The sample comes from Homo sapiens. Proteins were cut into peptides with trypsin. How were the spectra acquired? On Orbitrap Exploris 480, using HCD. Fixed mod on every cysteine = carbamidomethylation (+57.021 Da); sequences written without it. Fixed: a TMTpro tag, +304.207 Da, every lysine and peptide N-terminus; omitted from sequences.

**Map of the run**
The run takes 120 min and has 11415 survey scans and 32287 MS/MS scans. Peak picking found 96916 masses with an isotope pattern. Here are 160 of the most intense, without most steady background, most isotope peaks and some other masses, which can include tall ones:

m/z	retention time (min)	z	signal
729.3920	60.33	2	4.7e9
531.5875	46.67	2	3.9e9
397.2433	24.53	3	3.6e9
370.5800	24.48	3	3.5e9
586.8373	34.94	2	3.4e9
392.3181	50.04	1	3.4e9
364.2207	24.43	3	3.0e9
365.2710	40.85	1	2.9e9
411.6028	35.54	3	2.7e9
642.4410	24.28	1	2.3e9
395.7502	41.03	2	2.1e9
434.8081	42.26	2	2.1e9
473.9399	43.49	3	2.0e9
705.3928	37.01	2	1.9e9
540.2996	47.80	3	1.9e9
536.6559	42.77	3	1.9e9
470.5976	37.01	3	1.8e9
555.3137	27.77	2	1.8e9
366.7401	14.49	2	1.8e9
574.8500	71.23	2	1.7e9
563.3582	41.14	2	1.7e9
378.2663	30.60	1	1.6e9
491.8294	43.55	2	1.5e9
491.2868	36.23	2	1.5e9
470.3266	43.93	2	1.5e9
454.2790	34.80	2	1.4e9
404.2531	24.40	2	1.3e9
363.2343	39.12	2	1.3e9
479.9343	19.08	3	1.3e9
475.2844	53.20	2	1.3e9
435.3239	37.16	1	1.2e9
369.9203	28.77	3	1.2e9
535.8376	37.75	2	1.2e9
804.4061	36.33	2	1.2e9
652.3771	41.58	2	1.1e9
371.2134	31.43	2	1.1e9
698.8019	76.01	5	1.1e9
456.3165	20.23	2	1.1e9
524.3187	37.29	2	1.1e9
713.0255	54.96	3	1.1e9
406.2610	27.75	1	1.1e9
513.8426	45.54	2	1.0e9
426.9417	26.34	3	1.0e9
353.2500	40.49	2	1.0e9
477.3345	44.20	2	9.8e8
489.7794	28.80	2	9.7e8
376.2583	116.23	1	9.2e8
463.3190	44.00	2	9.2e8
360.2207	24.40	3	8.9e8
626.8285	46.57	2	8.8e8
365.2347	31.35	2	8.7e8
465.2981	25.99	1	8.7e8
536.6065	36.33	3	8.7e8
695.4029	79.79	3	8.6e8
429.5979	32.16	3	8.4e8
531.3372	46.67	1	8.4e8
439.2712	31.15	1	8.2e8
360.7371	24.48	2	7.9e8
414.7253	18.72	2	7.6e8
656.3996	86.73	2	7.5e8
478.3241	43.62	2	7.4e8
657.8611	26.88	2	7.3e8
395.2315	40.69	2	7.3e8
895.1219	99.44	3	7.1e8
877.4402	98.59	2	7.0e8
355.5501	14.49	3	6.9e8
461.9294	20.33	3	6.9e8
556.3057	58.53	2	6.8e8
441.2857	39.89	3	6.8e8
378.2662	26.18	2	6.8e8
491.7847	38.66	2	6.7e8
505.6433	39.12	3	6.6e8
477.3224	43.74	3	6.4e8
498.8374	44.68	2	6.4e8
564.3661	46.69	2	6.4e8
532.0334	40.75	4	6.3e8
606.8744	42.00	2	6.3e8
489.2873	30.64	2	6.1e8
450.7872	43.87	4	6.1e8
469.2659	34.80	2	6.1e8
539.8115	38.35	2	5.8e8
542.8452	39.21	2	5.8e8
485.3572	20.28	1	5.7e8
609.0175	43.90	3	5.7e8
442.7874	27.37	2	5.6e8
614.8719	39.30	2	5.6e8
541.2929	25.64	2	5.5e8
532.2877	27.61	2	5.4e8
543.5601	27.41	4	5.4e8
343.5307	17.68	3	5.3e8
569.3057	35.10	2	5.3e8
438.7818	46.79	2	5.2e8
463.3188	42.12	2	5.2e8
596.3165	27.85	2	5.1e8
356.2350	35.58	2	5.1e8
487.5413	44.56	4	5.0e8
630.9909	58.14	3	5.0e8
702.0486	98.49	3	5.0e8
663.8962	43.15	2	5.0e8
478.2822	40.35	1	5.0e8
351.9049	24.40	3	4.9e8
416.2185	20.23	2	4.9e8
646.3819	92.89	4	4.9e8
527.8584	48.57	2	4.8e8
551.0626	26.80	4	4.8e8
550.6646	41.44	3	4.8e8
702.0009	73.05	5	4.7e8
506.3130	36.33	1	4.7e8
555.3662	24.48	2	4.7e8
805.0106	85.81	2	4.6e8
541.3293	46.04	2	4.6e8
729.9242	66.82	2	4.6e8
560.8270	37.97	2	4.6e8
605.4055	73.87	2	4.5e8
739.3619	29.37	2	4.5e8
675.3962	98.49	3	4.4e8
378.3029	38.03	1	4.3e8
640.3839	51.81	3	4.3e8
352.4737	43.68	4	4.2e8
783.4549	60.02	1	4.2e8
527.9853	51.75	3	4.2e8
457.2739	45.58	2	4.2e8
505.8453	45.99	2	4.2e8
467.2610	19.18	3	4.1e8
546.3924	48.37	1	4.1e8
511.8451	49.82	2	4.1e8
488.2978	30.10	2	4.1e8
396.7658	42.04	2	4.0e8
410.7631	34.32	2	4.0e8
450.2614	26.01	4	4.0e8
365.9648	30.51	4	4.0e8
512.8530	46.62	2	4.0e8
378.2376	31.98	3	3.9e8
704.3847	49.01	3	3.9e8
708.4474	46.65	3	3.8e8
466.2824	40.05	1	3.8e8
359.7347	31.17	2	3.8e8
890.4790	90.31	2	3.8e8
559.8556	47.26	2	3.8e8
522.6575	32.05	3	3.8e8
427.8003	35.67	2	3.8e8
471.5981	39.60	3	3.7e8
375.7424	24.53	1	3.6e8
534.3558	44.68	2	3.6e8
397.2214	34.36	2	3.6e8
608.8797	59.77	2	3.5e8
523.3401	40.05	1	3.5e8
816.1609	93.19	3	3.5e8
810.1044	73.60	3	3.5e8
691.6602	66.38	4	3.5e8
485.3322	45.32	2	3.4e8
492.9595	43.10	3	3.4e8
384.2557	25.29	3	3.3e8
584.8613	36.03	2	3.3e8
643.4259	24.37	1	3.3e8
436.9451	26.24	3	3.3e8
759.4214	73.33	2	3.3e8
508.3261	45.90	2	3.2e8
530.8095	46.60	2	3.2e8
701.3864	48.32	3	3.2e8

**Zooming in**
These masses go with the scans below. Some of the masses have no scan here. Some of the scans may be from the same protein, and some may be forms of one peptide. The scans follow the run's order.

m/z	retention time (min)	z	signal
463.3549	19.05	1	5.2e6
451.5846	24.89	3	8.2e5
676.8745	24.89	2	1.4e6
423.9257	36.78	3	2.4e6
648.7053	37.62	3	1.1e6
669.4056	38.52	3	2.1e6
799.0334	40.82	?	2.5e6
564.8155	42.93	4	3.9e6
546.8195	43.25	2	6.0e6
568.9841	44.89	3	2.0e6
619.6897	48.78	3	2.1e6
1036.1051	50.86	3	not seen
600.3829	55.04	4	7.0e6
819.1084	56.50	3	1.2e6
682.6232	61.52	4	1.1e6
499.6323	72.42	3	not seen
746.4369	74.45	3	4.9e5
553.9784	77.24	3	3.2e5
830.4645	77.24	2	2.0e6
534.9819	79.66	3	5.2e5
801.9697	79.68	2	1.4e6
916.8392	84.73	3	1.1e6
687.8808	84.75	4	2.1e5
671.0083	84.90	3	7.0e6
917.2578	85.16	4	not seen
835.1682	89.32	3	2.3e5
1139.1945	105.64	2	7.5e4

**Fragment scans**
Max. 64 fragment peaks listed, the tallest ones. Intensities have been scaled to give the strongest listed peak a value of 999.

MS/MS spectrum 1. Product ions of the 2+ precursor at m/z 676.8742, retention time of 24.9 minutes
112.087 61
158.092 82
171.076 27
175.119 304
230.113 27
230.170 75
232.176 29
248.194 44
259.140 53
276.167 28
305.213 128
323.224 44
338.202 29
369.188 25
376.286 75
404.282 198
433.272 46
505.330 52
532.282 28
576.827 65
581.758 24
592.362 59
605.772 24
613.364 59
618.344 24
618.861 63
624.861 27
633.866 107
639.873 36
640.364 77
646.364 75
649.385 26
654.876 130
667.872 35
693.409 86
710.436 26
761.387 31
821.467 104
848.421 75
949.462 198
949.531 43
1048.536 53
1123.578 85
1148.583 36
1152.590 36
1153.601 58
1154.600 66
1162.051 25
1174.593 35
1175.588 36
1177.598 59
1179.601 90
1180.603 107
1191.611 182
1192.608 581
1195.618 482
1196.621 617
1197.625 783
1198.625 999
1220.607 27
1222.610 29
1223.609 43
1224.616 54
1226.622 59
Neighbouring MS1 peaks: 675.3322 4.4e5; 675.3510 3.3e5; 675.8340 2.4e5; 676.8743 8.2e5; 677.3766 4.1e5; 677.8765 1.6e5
Interpretation: VTSTQQQTR
Certainty: high
Fragment annotation:
Imm-R-NH3 112.09
y(1)-NH3 158.09
y(1) 175.12
y(2)-NH3 259.14
y(2) 276.17
intact tag 305.21
a(1) 376.29
b(1) 404.28
b(2) 505.33
y(4) 532.28
b(3) 592.36
precursor-H2O^2 667.87
b(4) 693.41
y(6) 761.39
b(5) 821.47
y(7) 848.42
y(8) 949.46
b(6) 949.53

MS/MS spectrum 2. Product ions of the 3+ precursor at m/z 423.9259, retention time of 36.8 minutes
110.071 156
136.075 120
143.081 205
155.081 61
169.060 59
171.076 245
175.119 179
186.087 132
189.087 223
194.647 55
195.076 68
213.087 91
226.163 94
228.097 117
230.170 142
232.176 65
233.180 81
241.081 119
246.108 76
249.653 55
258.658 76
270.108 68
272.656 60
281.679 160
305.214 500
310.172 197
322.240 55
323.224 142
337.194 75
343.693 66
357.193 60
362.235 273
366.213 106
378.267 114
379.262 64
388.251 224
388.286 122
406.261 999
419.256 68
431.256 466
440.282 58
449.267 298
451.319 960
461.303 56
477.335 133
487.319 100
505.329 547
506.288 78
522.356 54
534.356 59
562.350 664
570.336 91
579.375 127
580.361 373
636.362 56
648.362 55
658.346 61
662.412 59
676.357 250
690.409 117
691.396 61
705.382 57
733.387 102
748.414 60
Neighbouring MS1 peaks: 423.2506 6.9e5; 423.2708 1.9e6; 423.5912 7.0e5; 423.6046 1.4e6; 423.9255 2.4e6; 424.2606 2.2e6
Interpretation: SLGEGAK
Certainty: fairly high
Fragment annotation:
y(1)^2 226.16
y(3)-NH3^2 281.68
intact tag 305.21
y(6)-NH3^2 431.26
y(1) 451.32
a(2) 477.34
b(2)-H2O 487.32
b(2) 505.33
y(2) 522.36
a(3) 534.36
b(3) 562.35
y(3) 579.38
y(4)-H2O 690.41
b(4) 691.40
b(5) 748.41

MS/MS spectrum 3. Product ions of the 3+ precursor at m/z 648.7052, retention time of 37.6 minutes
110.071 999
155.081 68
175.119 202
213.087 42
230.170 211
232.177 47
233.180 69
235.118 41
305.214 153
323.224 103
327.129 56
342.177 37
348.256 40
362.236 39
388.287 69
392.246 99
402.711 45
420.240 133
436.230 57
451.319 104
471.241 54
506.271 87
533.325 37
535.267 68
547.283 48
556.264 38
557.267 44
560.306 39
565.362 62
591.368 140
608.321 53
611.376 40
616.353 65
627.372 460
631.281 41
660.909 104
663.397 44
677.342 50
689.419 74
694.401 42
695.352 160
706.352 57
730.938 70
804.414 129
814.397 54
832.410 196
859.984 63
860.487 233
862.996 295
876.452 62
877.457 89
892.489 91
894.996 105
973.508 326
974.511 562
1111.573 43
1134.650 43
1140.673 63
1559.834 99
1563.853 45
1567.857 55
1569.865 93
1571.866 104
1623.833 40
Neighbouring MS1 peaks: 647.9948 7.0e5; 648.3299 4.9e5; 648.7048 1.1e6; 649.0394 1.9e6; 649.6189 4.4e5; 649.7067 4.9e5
Interpretation: DM(+15.99)GPPKENK
Certainty: fairly high
Fragment annotation:
intact tag 305.21
a(1) 392.25
b(1) 420.24
y(1) 451.32
y(2) 565.36
precursor-CH4SO^3 627.37
y(6)^2 660.91
y(7)^2 689.42
y(3) 694.40

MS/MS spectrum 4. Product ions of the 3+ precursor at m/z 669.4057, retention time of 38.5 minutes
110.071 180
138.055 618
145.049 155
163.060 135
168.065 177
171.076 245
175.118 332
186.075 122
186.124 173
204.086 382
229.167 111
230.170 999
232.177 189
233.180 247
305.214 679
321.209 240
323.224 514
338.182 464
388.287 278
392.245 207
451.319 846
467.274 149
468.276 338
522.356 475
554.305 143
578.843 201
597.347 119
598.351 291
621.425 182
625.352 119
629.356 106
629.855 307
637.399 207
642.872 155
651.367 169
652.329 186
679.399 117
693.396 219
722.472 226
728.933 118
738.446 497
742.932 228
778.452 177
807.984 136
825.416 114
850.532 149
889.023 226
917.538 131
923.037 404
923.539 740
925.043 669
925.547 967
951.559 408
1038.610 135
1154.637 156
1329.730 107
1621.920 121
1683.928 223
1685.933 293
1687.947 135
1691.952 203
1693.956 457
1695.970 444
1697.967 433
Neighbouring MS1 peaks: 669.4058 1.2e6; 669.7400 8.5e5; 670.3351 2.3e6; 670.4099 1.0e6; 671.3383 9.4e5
Interpretation: SGSKSTQTVAK
Certainty: high
Fragment annotation:
intact tag 305.21
b(1) 392.25
y(1) 451.32
y(2) 522.36
b(6)^2 578.84
y(3) 621.43
b(7)^2 642.87
b(8)^2 693.40
y(4) 722.47
b(9)^2 742.93
b(10)^2 778.45
y(10)^2 807.98
y(5) 850.53
y(7) 1038.61

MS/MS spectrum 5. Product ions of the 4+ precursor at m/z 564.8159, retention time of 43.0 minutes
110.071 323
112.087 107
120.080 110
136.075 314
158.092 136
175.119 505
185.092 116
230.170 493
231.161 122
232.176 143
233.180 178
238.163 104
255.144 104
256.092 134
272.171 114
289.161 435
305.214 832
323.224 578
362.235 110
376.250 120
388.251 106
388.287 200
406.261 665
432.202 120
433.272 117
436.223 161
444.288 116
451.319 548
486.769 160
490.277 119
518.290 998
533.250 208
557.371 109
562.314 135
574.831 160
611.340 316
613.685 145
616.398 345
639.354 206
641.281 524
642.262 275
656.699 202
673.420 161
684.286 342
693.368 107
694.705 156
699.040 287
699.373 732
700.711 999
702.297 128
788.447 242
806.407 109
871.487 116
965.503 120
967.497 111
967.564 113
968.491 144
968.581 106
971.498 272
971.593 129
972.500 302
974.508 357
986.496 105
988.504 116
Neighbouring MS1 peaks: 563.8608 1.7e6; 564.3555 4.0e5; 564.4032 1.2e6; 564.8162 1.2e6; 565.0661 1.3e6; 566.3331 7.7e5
Interpretation: RLASTSDIEEKENR
Certainty: high
Fragment annotation:
Imm-R-NH3 112.09
y(1)-NH3 158.09
y(1) 175.12
b(1)^2 231.16
y(2) 289.16
intact tag 305.21
b(3)^2 323.22
y(5)^2 490.28
b(7)^2 518.29
b(2)-NH3 557.37
b(8)^2 574.83
y(7)^2 611.34
b(11)^3 613.69
b(9)^2 639.35
b(12)^3 656.70
y(11)^2 806.41

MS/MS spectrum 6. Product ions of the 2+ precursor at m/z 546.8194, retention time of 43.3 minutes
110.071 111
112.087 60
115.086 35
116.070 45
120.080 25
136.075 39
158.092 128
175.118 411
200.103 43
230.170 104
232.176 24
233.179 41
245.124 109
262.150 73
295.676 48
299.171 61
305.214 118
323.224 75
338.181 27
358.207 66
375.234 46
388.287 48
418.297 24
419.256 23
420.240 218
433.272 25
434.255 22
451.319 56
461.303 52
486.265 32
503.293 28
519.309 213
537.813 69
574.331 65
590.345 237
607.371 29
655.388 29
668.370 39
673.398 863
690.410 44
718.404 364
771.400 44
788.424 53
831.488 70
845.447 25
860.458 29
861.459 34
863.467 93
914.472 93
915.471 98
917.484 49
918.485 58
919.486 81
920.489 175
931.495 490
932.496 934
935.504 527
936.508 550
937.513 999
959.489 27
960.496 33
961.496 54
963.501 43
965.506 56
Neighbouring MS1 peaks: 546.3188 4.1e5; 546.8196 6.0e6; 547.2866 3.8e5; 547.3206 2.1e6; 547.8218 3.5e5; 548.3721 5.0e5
Interpretation: DVAQLSR
Certainty: high
Fragment annotation:
Imm-R-NH3 112.09
y(1)-NH3 158.09
y(1) 175.12
y(2)-NH3 245.12
y(2) 262.15
internal VAQ 299.17
intact tag 305.21
y(3)-NH3 358.21
y(3) 375.23
b(1) 420.24
y(4)-NH3 486.27
y(4) 503.29
b(2) 519.31
precursor-H2O^2 537.81
y(5) 574.33
b(3) 590.35
y(6)-H2O 655.39
y(6) 673.40
a(4) 690.41
b(4) 718.40
b(5) 831.49

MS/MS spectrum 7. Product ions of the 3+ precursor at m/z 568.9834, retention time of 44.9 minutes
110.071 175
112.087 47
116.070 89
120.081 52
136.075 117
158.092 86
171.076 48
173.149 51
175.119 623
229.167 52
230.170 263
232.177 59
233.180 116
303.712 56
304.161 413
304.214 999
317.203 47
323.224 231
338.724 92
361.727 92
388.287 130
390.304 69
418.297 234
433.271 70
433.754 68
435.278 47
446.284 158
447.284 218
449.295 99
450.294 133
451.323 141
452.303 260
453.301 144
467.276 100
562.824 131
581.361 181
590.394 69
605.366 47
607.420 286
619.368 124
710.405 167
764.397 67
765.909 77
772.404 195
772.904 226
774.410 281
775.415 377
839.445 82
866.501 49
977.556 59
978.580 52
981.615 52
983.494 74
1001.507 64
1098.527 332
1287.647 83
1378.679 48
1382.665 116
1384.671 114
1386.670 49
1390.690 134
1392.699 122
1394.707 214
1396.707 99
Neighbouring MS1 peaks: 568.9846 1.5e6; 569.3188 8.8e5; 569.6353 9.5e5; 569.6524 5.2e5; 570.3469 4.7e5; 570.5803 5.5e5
Interpretation: LYEEGSN(+0.98)KR
Certainty: high
Fragment annotation:
Imm-R-NH3 112.09
Imm-Y 136.08
y(1)-NH3 158.09
y(1) 175.12
y(2)^2 304.21
y(3)^2 361.73
a(1) 390.30
b(1) 418.30
y(5)^2 433.75
b(2) 581.36
y(2)-NH3 590.39
y(2) 607.42
b(3) 710.41
b(4) 839.45
y(5) 866.50
b(6) 983.49
b(7) 1098.53
y(8) 1287.65

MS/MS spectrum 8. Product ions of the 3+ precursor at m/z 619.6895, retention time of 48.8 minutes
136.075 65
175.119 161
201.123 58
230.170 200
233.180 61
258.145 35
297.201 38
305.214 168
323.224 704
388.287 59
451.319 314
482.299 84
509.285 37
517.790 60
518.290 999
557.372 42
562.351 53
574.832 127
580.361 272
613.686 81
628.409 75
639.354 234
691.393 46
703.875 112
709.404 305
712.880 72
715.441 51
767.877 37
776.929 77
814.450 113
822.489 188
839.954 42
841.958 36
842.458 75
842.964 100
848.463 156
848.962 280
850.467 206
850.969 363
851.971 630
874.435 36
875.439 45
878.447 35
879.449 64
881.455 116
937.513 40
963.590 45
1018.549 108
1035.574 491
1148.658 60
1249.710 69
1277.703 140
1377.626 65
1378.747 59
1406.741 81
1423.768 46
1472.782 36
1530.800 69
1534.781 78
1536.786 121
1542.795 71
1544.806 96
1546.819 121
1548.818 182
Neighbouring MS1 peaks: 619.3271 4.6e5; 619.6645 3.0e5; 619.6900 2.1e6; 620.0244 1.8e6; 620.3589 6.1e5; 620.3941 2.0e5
Compared with scan 5, this peptide measures about 399.19 Da lighter. Shared peaks include that scan's b(3)^2, b(7)^2, b(8)^2 and b(9)^2.
Interpretation: RLASTSDIEEK
Certainty: high
Fragment annotation:
intact tag 305.21
b(3)^2 323.22
y(1) 451.32
b(7)-H2O^2 509.29
b(7)^2 518.29
b(2)-NH3 557.37
y(2)-H2O 562.35
b(8)^2 574.83
y(2) 580.36
precursor-H2O^3 613.69
b(3)-NH3 628.41
b(9)^2 639.35
y(3)-H2O 691.39
b(10)^2 703.88
y(3) 709.40
b(4)-NH3 715.44
y(4) 822.49
y(5) 937.51
b(7)-NH3 1018.55
b(7) 1035.57
b(8) 1148.66
a(9) 1249.71
b(9) 1277.70
y(10)-H2O 1378.75
b(10) 1406.74

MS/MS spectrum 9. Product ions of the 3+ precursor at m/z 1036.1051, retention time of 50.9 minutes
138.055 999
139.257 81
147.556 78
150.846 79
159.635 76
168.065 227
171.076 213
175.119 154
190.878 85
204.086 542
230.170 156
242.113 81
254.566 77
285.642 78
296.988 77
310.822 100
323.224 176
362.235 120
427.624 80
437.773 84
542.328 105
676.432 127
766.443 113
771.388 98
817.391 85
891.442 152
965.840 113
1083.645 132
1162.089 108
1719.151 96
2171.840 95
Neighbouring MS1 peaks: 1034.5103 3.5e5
Interpretation: unassigned

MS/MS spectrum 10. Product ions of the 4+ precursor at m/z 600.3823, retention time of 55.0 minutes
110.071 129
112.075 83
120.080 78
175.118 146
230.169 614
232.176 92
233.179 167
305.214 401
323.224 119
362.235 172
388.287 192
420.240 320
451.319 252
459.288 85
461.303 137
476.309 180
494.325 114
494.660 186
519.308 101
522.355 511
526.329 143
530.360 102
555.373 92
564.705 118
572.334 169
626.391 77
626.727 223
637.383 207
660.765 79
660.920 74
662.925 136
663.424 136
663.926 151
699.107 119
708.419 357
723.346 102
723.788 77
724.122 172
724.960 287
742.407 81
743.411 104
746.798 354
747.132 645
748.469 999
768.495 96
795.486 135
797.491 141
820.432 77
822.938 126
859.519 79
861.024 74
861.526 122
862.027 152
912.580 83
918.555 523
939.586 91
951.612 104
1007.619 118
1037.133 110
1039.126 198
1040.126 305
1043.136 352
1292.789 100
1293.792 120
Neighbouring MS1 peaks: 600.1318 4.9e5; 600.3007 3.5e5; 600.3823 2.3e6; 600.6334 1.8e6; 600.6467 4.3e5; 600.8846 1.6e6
Interpretation: DVKPKPIADAK
Certainty: high
Fragment annotation:
intact tag 305.21
b(1) 420.24
y(1) 451.32
b(3)^2 476.31
b(5)^3 494.33
b(5)^3 M+1 494.66
b(2) 519.31
y(2) 522.36
b(9)^3 626.39
y(3) 637.38
y(4) 708.42
y(6) 918.56
b(3) 951.61

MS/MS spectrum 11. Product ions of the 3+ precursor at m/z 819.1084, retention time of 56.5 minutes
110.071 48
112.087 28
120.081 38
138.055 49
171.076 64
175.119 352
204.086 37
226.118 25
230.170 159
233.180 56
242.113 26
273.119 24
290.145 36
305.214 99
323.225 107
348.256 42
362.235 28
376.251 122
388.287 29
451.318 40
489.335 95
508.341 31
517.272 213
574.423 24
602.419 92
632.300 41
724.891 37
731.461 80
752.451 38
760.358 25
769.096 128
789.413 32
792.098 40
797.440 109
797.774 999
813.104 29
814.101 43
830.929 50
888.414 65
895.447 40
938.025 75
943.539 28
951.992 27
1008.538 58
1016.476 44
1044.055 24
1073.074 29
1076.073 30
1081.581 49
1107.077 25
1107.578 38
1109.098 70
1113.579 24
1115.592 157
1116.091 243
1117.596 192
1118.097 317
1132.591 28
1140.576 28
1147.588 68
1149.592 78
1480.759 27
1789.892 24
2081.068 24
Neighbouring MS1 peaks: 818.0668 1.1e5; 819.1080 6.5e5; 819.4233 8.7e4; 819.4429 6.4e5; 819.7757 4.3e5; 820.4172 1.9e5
Interpretation: ALIEM(+15.99)EKQQQDQVDR
Certainty: high
Fragment annotation:
Imm-R-NH3 112.09
y(1) 175.12
y(2)-NH3 273.12
y(2) 290.15
intact tag 305.21
a(1) 348.26
b(1) 376.25
b(2) 489.34
y(4) 517.27
a(3) 574.42
b(3) 602.42
y(5) 632.30
y(9)^2 724.89
b(4) 731.46
y(6) 760.36
y(10)^2 789.41
precursor-CH4SO^3 797.77
precursor-H2O^3 813.10
y(7) 888.41
b(6)-CH4SO 943.54
y(8) 1016.48
b(14)-NH3^2 1132.59
y(12)-CH4SO 1789.89

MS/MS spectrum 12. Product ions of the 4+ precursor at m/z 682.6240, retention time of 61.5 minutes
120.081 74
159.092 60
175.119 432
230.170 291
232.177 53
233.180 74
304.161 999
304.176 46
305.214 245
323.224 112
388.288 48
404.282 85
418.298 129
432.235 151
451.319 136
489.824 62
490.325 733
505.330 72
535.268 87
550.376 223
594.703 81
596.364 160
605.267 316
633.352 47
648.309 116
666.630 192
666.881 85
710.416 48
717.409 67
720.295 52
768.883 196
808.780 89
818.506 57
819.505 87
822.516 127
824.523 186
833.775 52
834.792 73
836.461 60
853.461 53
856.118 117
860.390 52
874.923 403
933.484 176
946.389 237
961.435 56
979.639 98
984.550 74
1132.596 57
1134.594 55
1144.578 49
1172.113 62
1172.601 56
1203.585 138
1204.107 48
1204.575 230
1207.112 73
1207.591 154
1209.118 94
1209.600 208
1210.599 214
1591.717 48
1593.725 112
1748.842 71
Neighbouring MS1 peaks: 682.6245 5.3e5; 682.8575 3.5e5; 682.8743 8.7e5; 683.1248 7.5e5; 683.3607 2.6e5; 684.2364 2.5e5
Interpretation: no reliable match

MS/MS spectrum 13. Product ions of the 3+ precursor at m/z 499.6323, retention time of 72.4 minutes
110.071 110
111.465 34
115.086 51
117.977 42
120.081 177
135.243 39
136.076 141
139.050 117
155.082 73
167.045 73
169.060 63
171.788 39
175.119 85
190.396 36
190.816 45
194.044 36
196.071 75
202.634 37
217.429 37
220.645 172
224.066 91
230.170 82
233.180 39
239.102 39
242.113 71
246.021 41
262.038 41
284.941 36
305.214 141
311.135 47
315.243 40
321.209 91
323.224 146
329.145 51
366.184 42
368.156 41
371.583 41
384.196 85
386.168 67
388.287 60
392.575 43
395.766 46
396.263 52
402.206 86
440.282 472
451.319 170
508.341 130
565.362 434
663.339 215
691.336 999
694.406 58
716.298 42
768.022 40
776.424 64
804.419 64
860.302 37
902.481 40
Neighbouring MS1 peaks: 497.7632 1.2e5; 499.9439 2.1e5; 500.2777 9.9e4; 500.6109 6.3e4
Interpretation: none found

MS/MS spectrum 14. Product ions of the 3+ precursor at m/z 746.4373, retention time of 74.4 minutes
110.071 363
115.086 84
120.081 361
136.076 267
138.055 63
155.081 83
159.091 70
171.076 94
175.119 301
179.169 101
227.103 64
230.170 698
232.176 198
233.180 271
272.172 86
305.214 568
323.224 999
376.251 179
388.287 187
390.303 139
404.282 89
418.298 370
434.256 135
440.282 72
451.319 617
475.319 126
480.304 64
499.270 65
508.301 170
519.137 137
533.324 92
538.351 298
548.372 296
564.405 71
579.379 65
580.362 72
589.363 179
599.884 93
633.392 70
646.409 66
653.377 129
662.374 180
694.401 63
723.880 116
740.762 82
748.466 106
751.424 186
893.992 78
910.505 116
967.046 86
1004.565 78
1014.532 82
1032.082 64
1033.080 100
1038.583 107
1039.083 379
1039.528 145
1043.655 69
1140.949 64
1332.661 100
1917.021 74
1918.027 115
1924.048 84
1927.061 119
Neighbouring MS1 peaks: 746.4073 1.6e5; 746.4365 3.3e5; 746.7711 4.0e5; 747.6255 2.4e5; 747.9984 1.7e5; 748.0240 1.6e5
Interpretation: IGNFSTDIKDSK
Certainty: high
Fragment annotation:
Imm-F 120.08
intact tag 305.21
a(1) 390.30
b(1) 418.30
y(1) 451.32
b(2) 475.32
y(2) 538.35
b(3) 589.36
y(5)^2 599.88
y(3) 653.38
precursor-NH3^3 740.76
b(11)^2 893.99
y(11)^2 910.51
b(7) 1039.53

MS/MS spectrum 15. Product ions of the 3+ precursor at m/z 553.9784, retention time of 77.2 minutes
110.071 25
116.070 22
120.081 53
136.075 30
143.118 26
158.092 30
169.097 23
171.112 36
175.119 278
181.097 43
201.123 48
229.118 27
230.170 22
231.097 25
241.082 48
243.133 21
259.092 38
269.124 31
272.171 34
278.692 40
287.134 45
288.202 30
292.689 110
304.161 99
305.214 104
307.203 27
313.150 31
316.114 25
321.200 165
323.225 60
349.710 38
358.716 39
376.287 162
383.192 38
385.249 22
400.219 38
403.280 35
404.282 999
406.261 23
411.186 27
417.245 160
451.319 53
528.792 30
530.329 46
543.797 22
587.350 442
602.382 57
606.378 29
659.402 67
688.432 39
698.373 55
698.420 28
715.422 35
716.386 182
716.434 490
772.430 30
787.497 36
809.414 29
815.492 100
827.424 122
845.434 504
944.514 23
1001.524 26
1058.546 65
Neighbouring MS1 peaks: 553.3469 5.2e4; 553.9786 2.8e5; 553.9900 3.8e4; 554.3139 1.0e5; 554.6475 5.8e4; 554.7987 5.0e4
Interpretation: VPTGGVEEGLLER
Certainty: high
Fragment annotation:
internal GL-CO 143.12
y(1)-NH3 158.09
internal GL 171.11
y(1) 175.12
internal VE-CO 201.12
internal VE 229.12
internal EE-CO 231.10
internal EE-H2O 241.08
internal LE 243.13
internal EE 259.09
y(2)-NH3 287.13
y(2) 304.16
intact tag 305.21
internal PTGG 313.15
internal EEG 316.11
a(1) 376.29
y(3)-NH3 400.22
b(1) 404.28
y(3) 417.25
y(4) 530.33
y(5) 587.35
b(3) 602.38
b(4) 659.40
b(5)-H2O 698.42
y(6) 716.39
a(6) 787.50
b(6) 815.49
y(7)-H2O 827.42
y(7) 845.43
y(9) 1001.52
y(10) 1058.55

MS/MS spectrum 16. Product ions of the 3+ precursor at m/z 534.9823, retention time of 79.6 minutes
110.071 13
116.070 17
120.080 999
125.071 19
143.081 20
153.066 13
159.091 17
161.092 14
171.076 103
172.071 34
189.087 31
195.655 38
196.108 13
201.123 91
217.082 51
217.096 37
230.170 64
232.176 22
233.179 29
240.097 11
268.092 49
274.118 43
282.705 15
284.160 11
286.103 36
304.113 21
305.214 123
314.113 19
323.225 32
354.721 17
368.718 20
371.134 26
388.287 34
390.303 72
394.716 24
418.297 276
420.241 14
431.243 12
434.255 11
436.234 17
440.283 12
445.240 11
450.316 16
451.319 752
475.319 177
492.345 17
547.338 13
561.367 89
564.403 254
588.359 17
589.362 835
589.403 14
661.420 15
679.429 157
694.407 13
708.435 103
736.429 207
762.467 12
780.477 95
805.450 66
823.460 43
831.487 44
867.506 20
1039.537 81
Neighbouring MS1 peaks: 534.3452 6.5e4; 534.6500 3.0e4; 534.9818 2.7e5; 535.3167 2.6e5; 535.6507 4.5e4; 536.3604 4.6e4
Relative to scan 14, the neutral mass is about 634.37 Da lighter. Shared peaks include that scan's b(1), b(2), b(3), b(7) and y(1). Shifted by that mass, divided by the ion's charge: that scan's y(5)^2 to 282.71 (y(2)^2 here).
Interpretation: IGNFSTDIK
Certainty: high
Fragment annotation:
Imm-F 120.08
internal ST-CO 161.09
internal ST-H2O 171.08
internal GN 172.07
internal ST 189.09
internal TD 217.08
y(2)^2 282.71
internal STD-H2O 286.10
internal STD 304.11
intact tag 305.21
a(1) 390.30
b(1) 418.30
y(5)^2 434.26
y(1) 451.32
b(2) 475.32
a(3) 561.37
y(2) 564.40
b(3) 589.36
y(3)-H2O 661.42
y(3) 679.43
a(4) 708.44
b(4) 736.43
y(4)-H2O 762.47
y(4) 780.48
b(5)-H2O 805.45
b(5) 823.46
y(5) 867.51
b(7) 1039.54

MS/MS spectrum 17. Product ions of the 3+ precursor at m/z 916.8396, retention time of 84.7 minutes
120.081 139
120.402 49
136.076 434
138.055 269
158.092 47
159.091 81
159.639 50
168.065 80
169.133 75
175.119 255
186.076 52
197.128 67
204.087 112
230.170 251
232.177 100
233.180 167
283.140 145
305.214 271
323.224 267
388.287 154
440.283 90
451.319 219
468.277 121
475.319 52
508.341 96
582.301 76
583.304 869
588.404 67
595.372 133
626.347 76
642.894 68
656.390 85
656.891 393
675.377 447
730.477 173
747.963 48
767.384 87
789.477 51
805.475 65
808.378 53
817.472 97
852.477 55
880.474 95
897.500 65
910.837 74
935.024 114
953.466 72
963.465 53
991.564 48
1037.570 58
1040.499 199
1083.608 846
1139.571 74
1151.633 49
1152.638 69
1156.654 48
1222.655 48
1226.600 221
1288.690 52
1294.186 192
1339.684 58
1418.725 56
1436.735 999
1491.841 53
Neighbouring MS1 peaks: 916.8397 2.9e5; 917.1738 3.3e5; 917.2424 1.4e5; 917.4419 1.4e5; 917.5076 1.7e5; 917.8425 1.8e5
Interpretation: YDPSLKPLSVSYDQATSLR
Certainty: high
Fragment annotation:
Imm-Y 136.08
y(1)-NH3 158.09
y(1) 175.12
intact tag 305.21
a(1) 440.28
b(1) 468.28
b(2) 583.30
b(6)^2 656.89
y(6) 675.38
internal PSLK 730.48
b(4) 767.38
b(9)^2 805.48
a(5) 852.48
b(5) 880.47
precursor-H2O^3 910.84
y(14)^2 935.02
y(8) 953.47
y(15)^2 991.56
b(13)^2 1037.57
y(9) 1040.50
y(17)^2 1083.61
y(10) 1139.57
b(17)-NH3^2 1222.66
y(11) 1226.60
y(12) 1339.68
y(13)-H2O 1418.73
y(13) 1436.74

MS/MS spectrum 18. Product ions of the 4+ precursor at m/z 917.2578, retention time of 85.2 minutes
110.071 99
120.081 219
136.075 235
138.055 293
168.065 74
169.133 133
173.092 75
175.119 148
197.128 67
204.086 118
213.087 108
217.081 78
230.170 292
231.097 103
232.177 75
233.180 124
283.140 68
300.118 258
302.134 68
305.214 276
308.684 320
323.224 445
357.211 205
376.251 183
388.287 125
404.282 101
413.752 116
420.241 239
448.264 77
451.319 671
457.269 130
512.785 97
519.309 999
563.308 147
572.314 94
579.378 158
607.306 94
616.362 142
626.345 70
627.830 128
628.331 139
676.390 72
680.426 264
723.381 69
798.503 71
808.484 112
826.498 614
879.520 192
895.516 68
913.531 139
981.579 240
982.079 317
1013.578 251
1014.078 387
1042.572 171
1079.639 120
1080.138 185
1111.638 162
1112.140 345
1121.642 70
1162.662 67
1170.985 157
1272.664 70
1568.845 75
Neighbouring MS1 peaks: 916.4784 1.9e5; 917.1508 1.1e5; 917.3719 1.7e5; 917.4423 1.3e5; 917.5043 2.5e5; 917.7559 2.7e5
Interpretation: DVPPLSETEATPVPIKDM(+15.99)EIAQTQK
Certainty: high
Fragment annotation:
internal TEA 302.13
intact tag 305.21
b(1) 420.24
y(1) 451.32
b(2) 519.31
y(2) 579.38
b(3) 616.36
y(3) 680.43
a(5) 798.50
y(4) 808.48
b(5) 826.50
y(5) 879.52
b(6)-H2O 895.52
b(6) 913.53
y(12)-CH4SO^2 981.58
y(12)-CH4SO^2 M+1 982.08
y(12)^2 1013.58
y(12)^2 M+1 1014.08
b(7) 1042.57
y(14)-CH4SO^2 1079.64
y(14)-CH4SO^2 M+1 1080.14
y(14)^2 1111.64
y(14)^2 M+1 1112.14
y(7) 1121.64
b(9) 1272.66

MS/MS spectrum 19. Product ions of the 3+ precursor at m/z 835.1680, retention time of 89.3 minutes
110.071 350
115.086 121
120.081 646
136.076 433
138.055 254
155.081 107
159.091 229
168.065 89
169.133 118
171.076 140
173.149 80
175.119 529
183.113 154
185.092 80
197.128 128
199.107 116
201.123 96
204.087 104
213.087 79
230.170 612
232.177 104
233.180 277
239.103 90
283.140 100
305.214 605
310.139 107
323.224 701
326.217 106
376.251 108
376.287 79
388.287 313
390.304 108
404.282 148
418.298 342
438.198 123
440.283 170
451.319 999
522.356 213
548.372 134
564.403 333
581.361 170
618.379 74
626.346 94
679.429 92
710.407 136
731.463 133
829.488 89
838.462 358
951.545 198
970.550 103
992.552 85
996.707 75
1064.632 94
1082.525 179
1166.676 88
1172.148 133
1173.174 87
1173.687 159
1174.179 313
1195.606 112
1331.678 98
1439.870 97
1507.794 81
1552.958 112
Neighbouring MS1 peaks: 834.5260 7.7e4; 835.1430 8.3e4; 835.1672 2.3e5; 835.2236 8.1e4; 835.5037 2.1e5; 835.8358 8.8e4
Interpretation: LYEQILAENEKLK
Certainty: high
Fragment annotation:
Imm-Y 136.08
intact tag 305.21
a(1) 390.30
b(1) 418.30
y(1) 451.32
y(2) 564.40
b(2) 581.36
b(3) 710.41
precursor-NH3^3 829.49
b(4) 838.46
b(5) 951.55
b(11)^2 970.55
y(3) 996.71
b(6) 1064.63
y(7) 1439.87
b(10) 1507.79
y(8) 1552.96

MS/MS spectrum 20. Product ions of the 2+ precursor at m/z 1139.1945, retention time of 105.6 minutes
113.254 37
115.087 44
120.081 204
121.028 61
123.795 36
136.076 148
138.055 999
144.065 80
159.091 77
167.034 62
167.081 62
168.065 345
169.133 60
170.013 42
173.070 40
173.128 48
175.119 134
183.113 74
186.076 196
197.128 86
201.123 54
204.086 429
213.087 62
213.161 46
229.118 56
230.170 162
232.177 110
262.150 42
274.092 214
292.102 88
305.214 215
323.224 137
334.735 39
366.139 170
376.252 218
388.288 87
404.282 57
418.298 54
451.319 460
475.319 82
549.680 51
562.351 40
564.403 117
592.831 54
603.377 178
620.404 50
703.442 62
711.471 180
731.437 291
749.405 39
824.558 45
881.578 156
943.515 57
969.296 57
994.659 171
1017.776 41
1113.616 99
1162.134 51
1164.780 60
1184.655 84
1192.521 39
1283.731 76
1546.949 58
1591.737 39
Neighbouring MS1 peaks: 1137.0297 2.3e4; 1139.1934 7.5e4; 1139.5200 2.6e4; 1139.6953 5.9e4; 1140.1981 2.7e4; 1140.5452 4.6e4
Interpretation: AVQQPDGLAVLGIFLK
Certainty: high
Fragment annotation:
Imm-F 120.08
intact tag 305.21
b(1) 376.25
y(1) 451.32
b(2) 475.32
y(2) 564.40
b(3) 603.38
a(4) 703.44
y(3) 711.47
b(4) 731.44
y(4) 824.56
y(5) 881.58
b(6) 943.52
y(6) 994.66
b(8) 1113.62
b(9) 1184.66
b(10) 1283.73
y(12) 1546.95

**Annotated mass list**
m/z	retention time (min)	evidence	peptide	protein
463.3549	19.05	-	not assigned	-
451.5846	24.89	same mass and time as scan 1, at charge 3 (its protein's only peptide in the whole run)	VTSTQQQTR	PXN (rests on one peptide)
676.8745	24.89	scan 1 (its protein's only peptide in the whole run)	VTSTQQQTR	PXN (rests on one peptide)
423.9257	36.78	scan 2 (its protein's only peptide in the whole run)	SLGEGAK	CROCC (rests on one peptide)
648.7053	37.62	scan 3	DM(+15.99)GPPKENK	MAP4
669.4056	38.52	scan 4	SGSKSTQTVAK	MAP4
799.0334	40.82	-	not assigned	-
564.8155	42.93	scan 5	RLASTSDIEEKENR	PPP1R12A
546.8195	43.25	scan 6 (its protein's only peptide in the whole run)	DVAQLSR	RMDN1 (rests on one peptide)
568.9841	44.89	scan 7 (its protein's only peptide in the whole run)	LYEEGSN(+0.98)KR	PSMA3 (rests on one peptide)
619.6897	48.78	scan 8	RLASTSDIEEK	PPP1R12A
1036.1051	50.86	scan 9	not assigned	-
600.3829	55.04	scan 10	DVKPKPIADAK	MAP4
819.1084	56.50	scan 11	ALIEM(+15.99)EKQQQDQVDR	NONO
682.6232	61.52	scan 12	not assigned	-
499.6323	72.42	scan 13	not assigned	-
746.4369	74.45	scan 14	IGNFSTDIKDSK	LCP1
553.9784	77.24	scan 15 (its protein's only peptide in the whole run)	VPTGGVEEGLLER	Immunoglobulin delta heavy chain (P0DOX3) (or a close relative) (rests on one peptide)
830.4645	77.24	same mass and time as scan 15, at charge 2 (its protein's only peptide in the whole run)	VPTGGVEEGLLER	Immunoglobulin delta heavy chain (P0DOX3) (or a close relative) (rests on one peptide)
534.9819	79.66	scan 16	IGNFSTDIK	LCP1
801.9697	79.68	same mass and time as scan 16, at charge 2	IGNFSTDIK	LCP1
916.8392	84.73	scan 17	YDPSLKPLSVSYDQATSLR	CA2
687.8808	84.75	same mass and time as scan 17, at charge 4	YDPSLKPLSVSYDQATSLR	CA2
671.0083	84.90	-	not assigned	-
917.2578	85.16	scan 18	DVPPLSETEATPVPIKDM(+15.99)EIAQTQK	MAP4
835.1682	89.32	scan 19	LYEQILAENEKLK	PPP1R12A
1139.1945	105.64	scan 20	AVQQPDGLAVLGIFLK	CA2

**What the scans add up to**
- Scans 3, 4, 10 and 18: 4 peptides of Microtubule-associated protein 4 (MAP4, P27816). These scans cover residues 369-377, 575-599, 770-780 and 799-809 of its 1152 residues.
- Scans 5, 8 and 19: 3 peptides of Protein phosphatase 1 regulatory subunit 12A (PPP1R12A, O14974). These scans cover residues 504-517 and 935-947 of its 1030 residues.
- Scans 14 and 16: 2 peptides of Plastin-2 (LCP1, P13796). These scans cover residues 286-297 of its 627 residues.
- Scans 17 and 20: 2 peptides of Carbonic anhydrase 2 (CA2, P00918). These scans cover residues 40-58 and 133-148 of its 260 residues.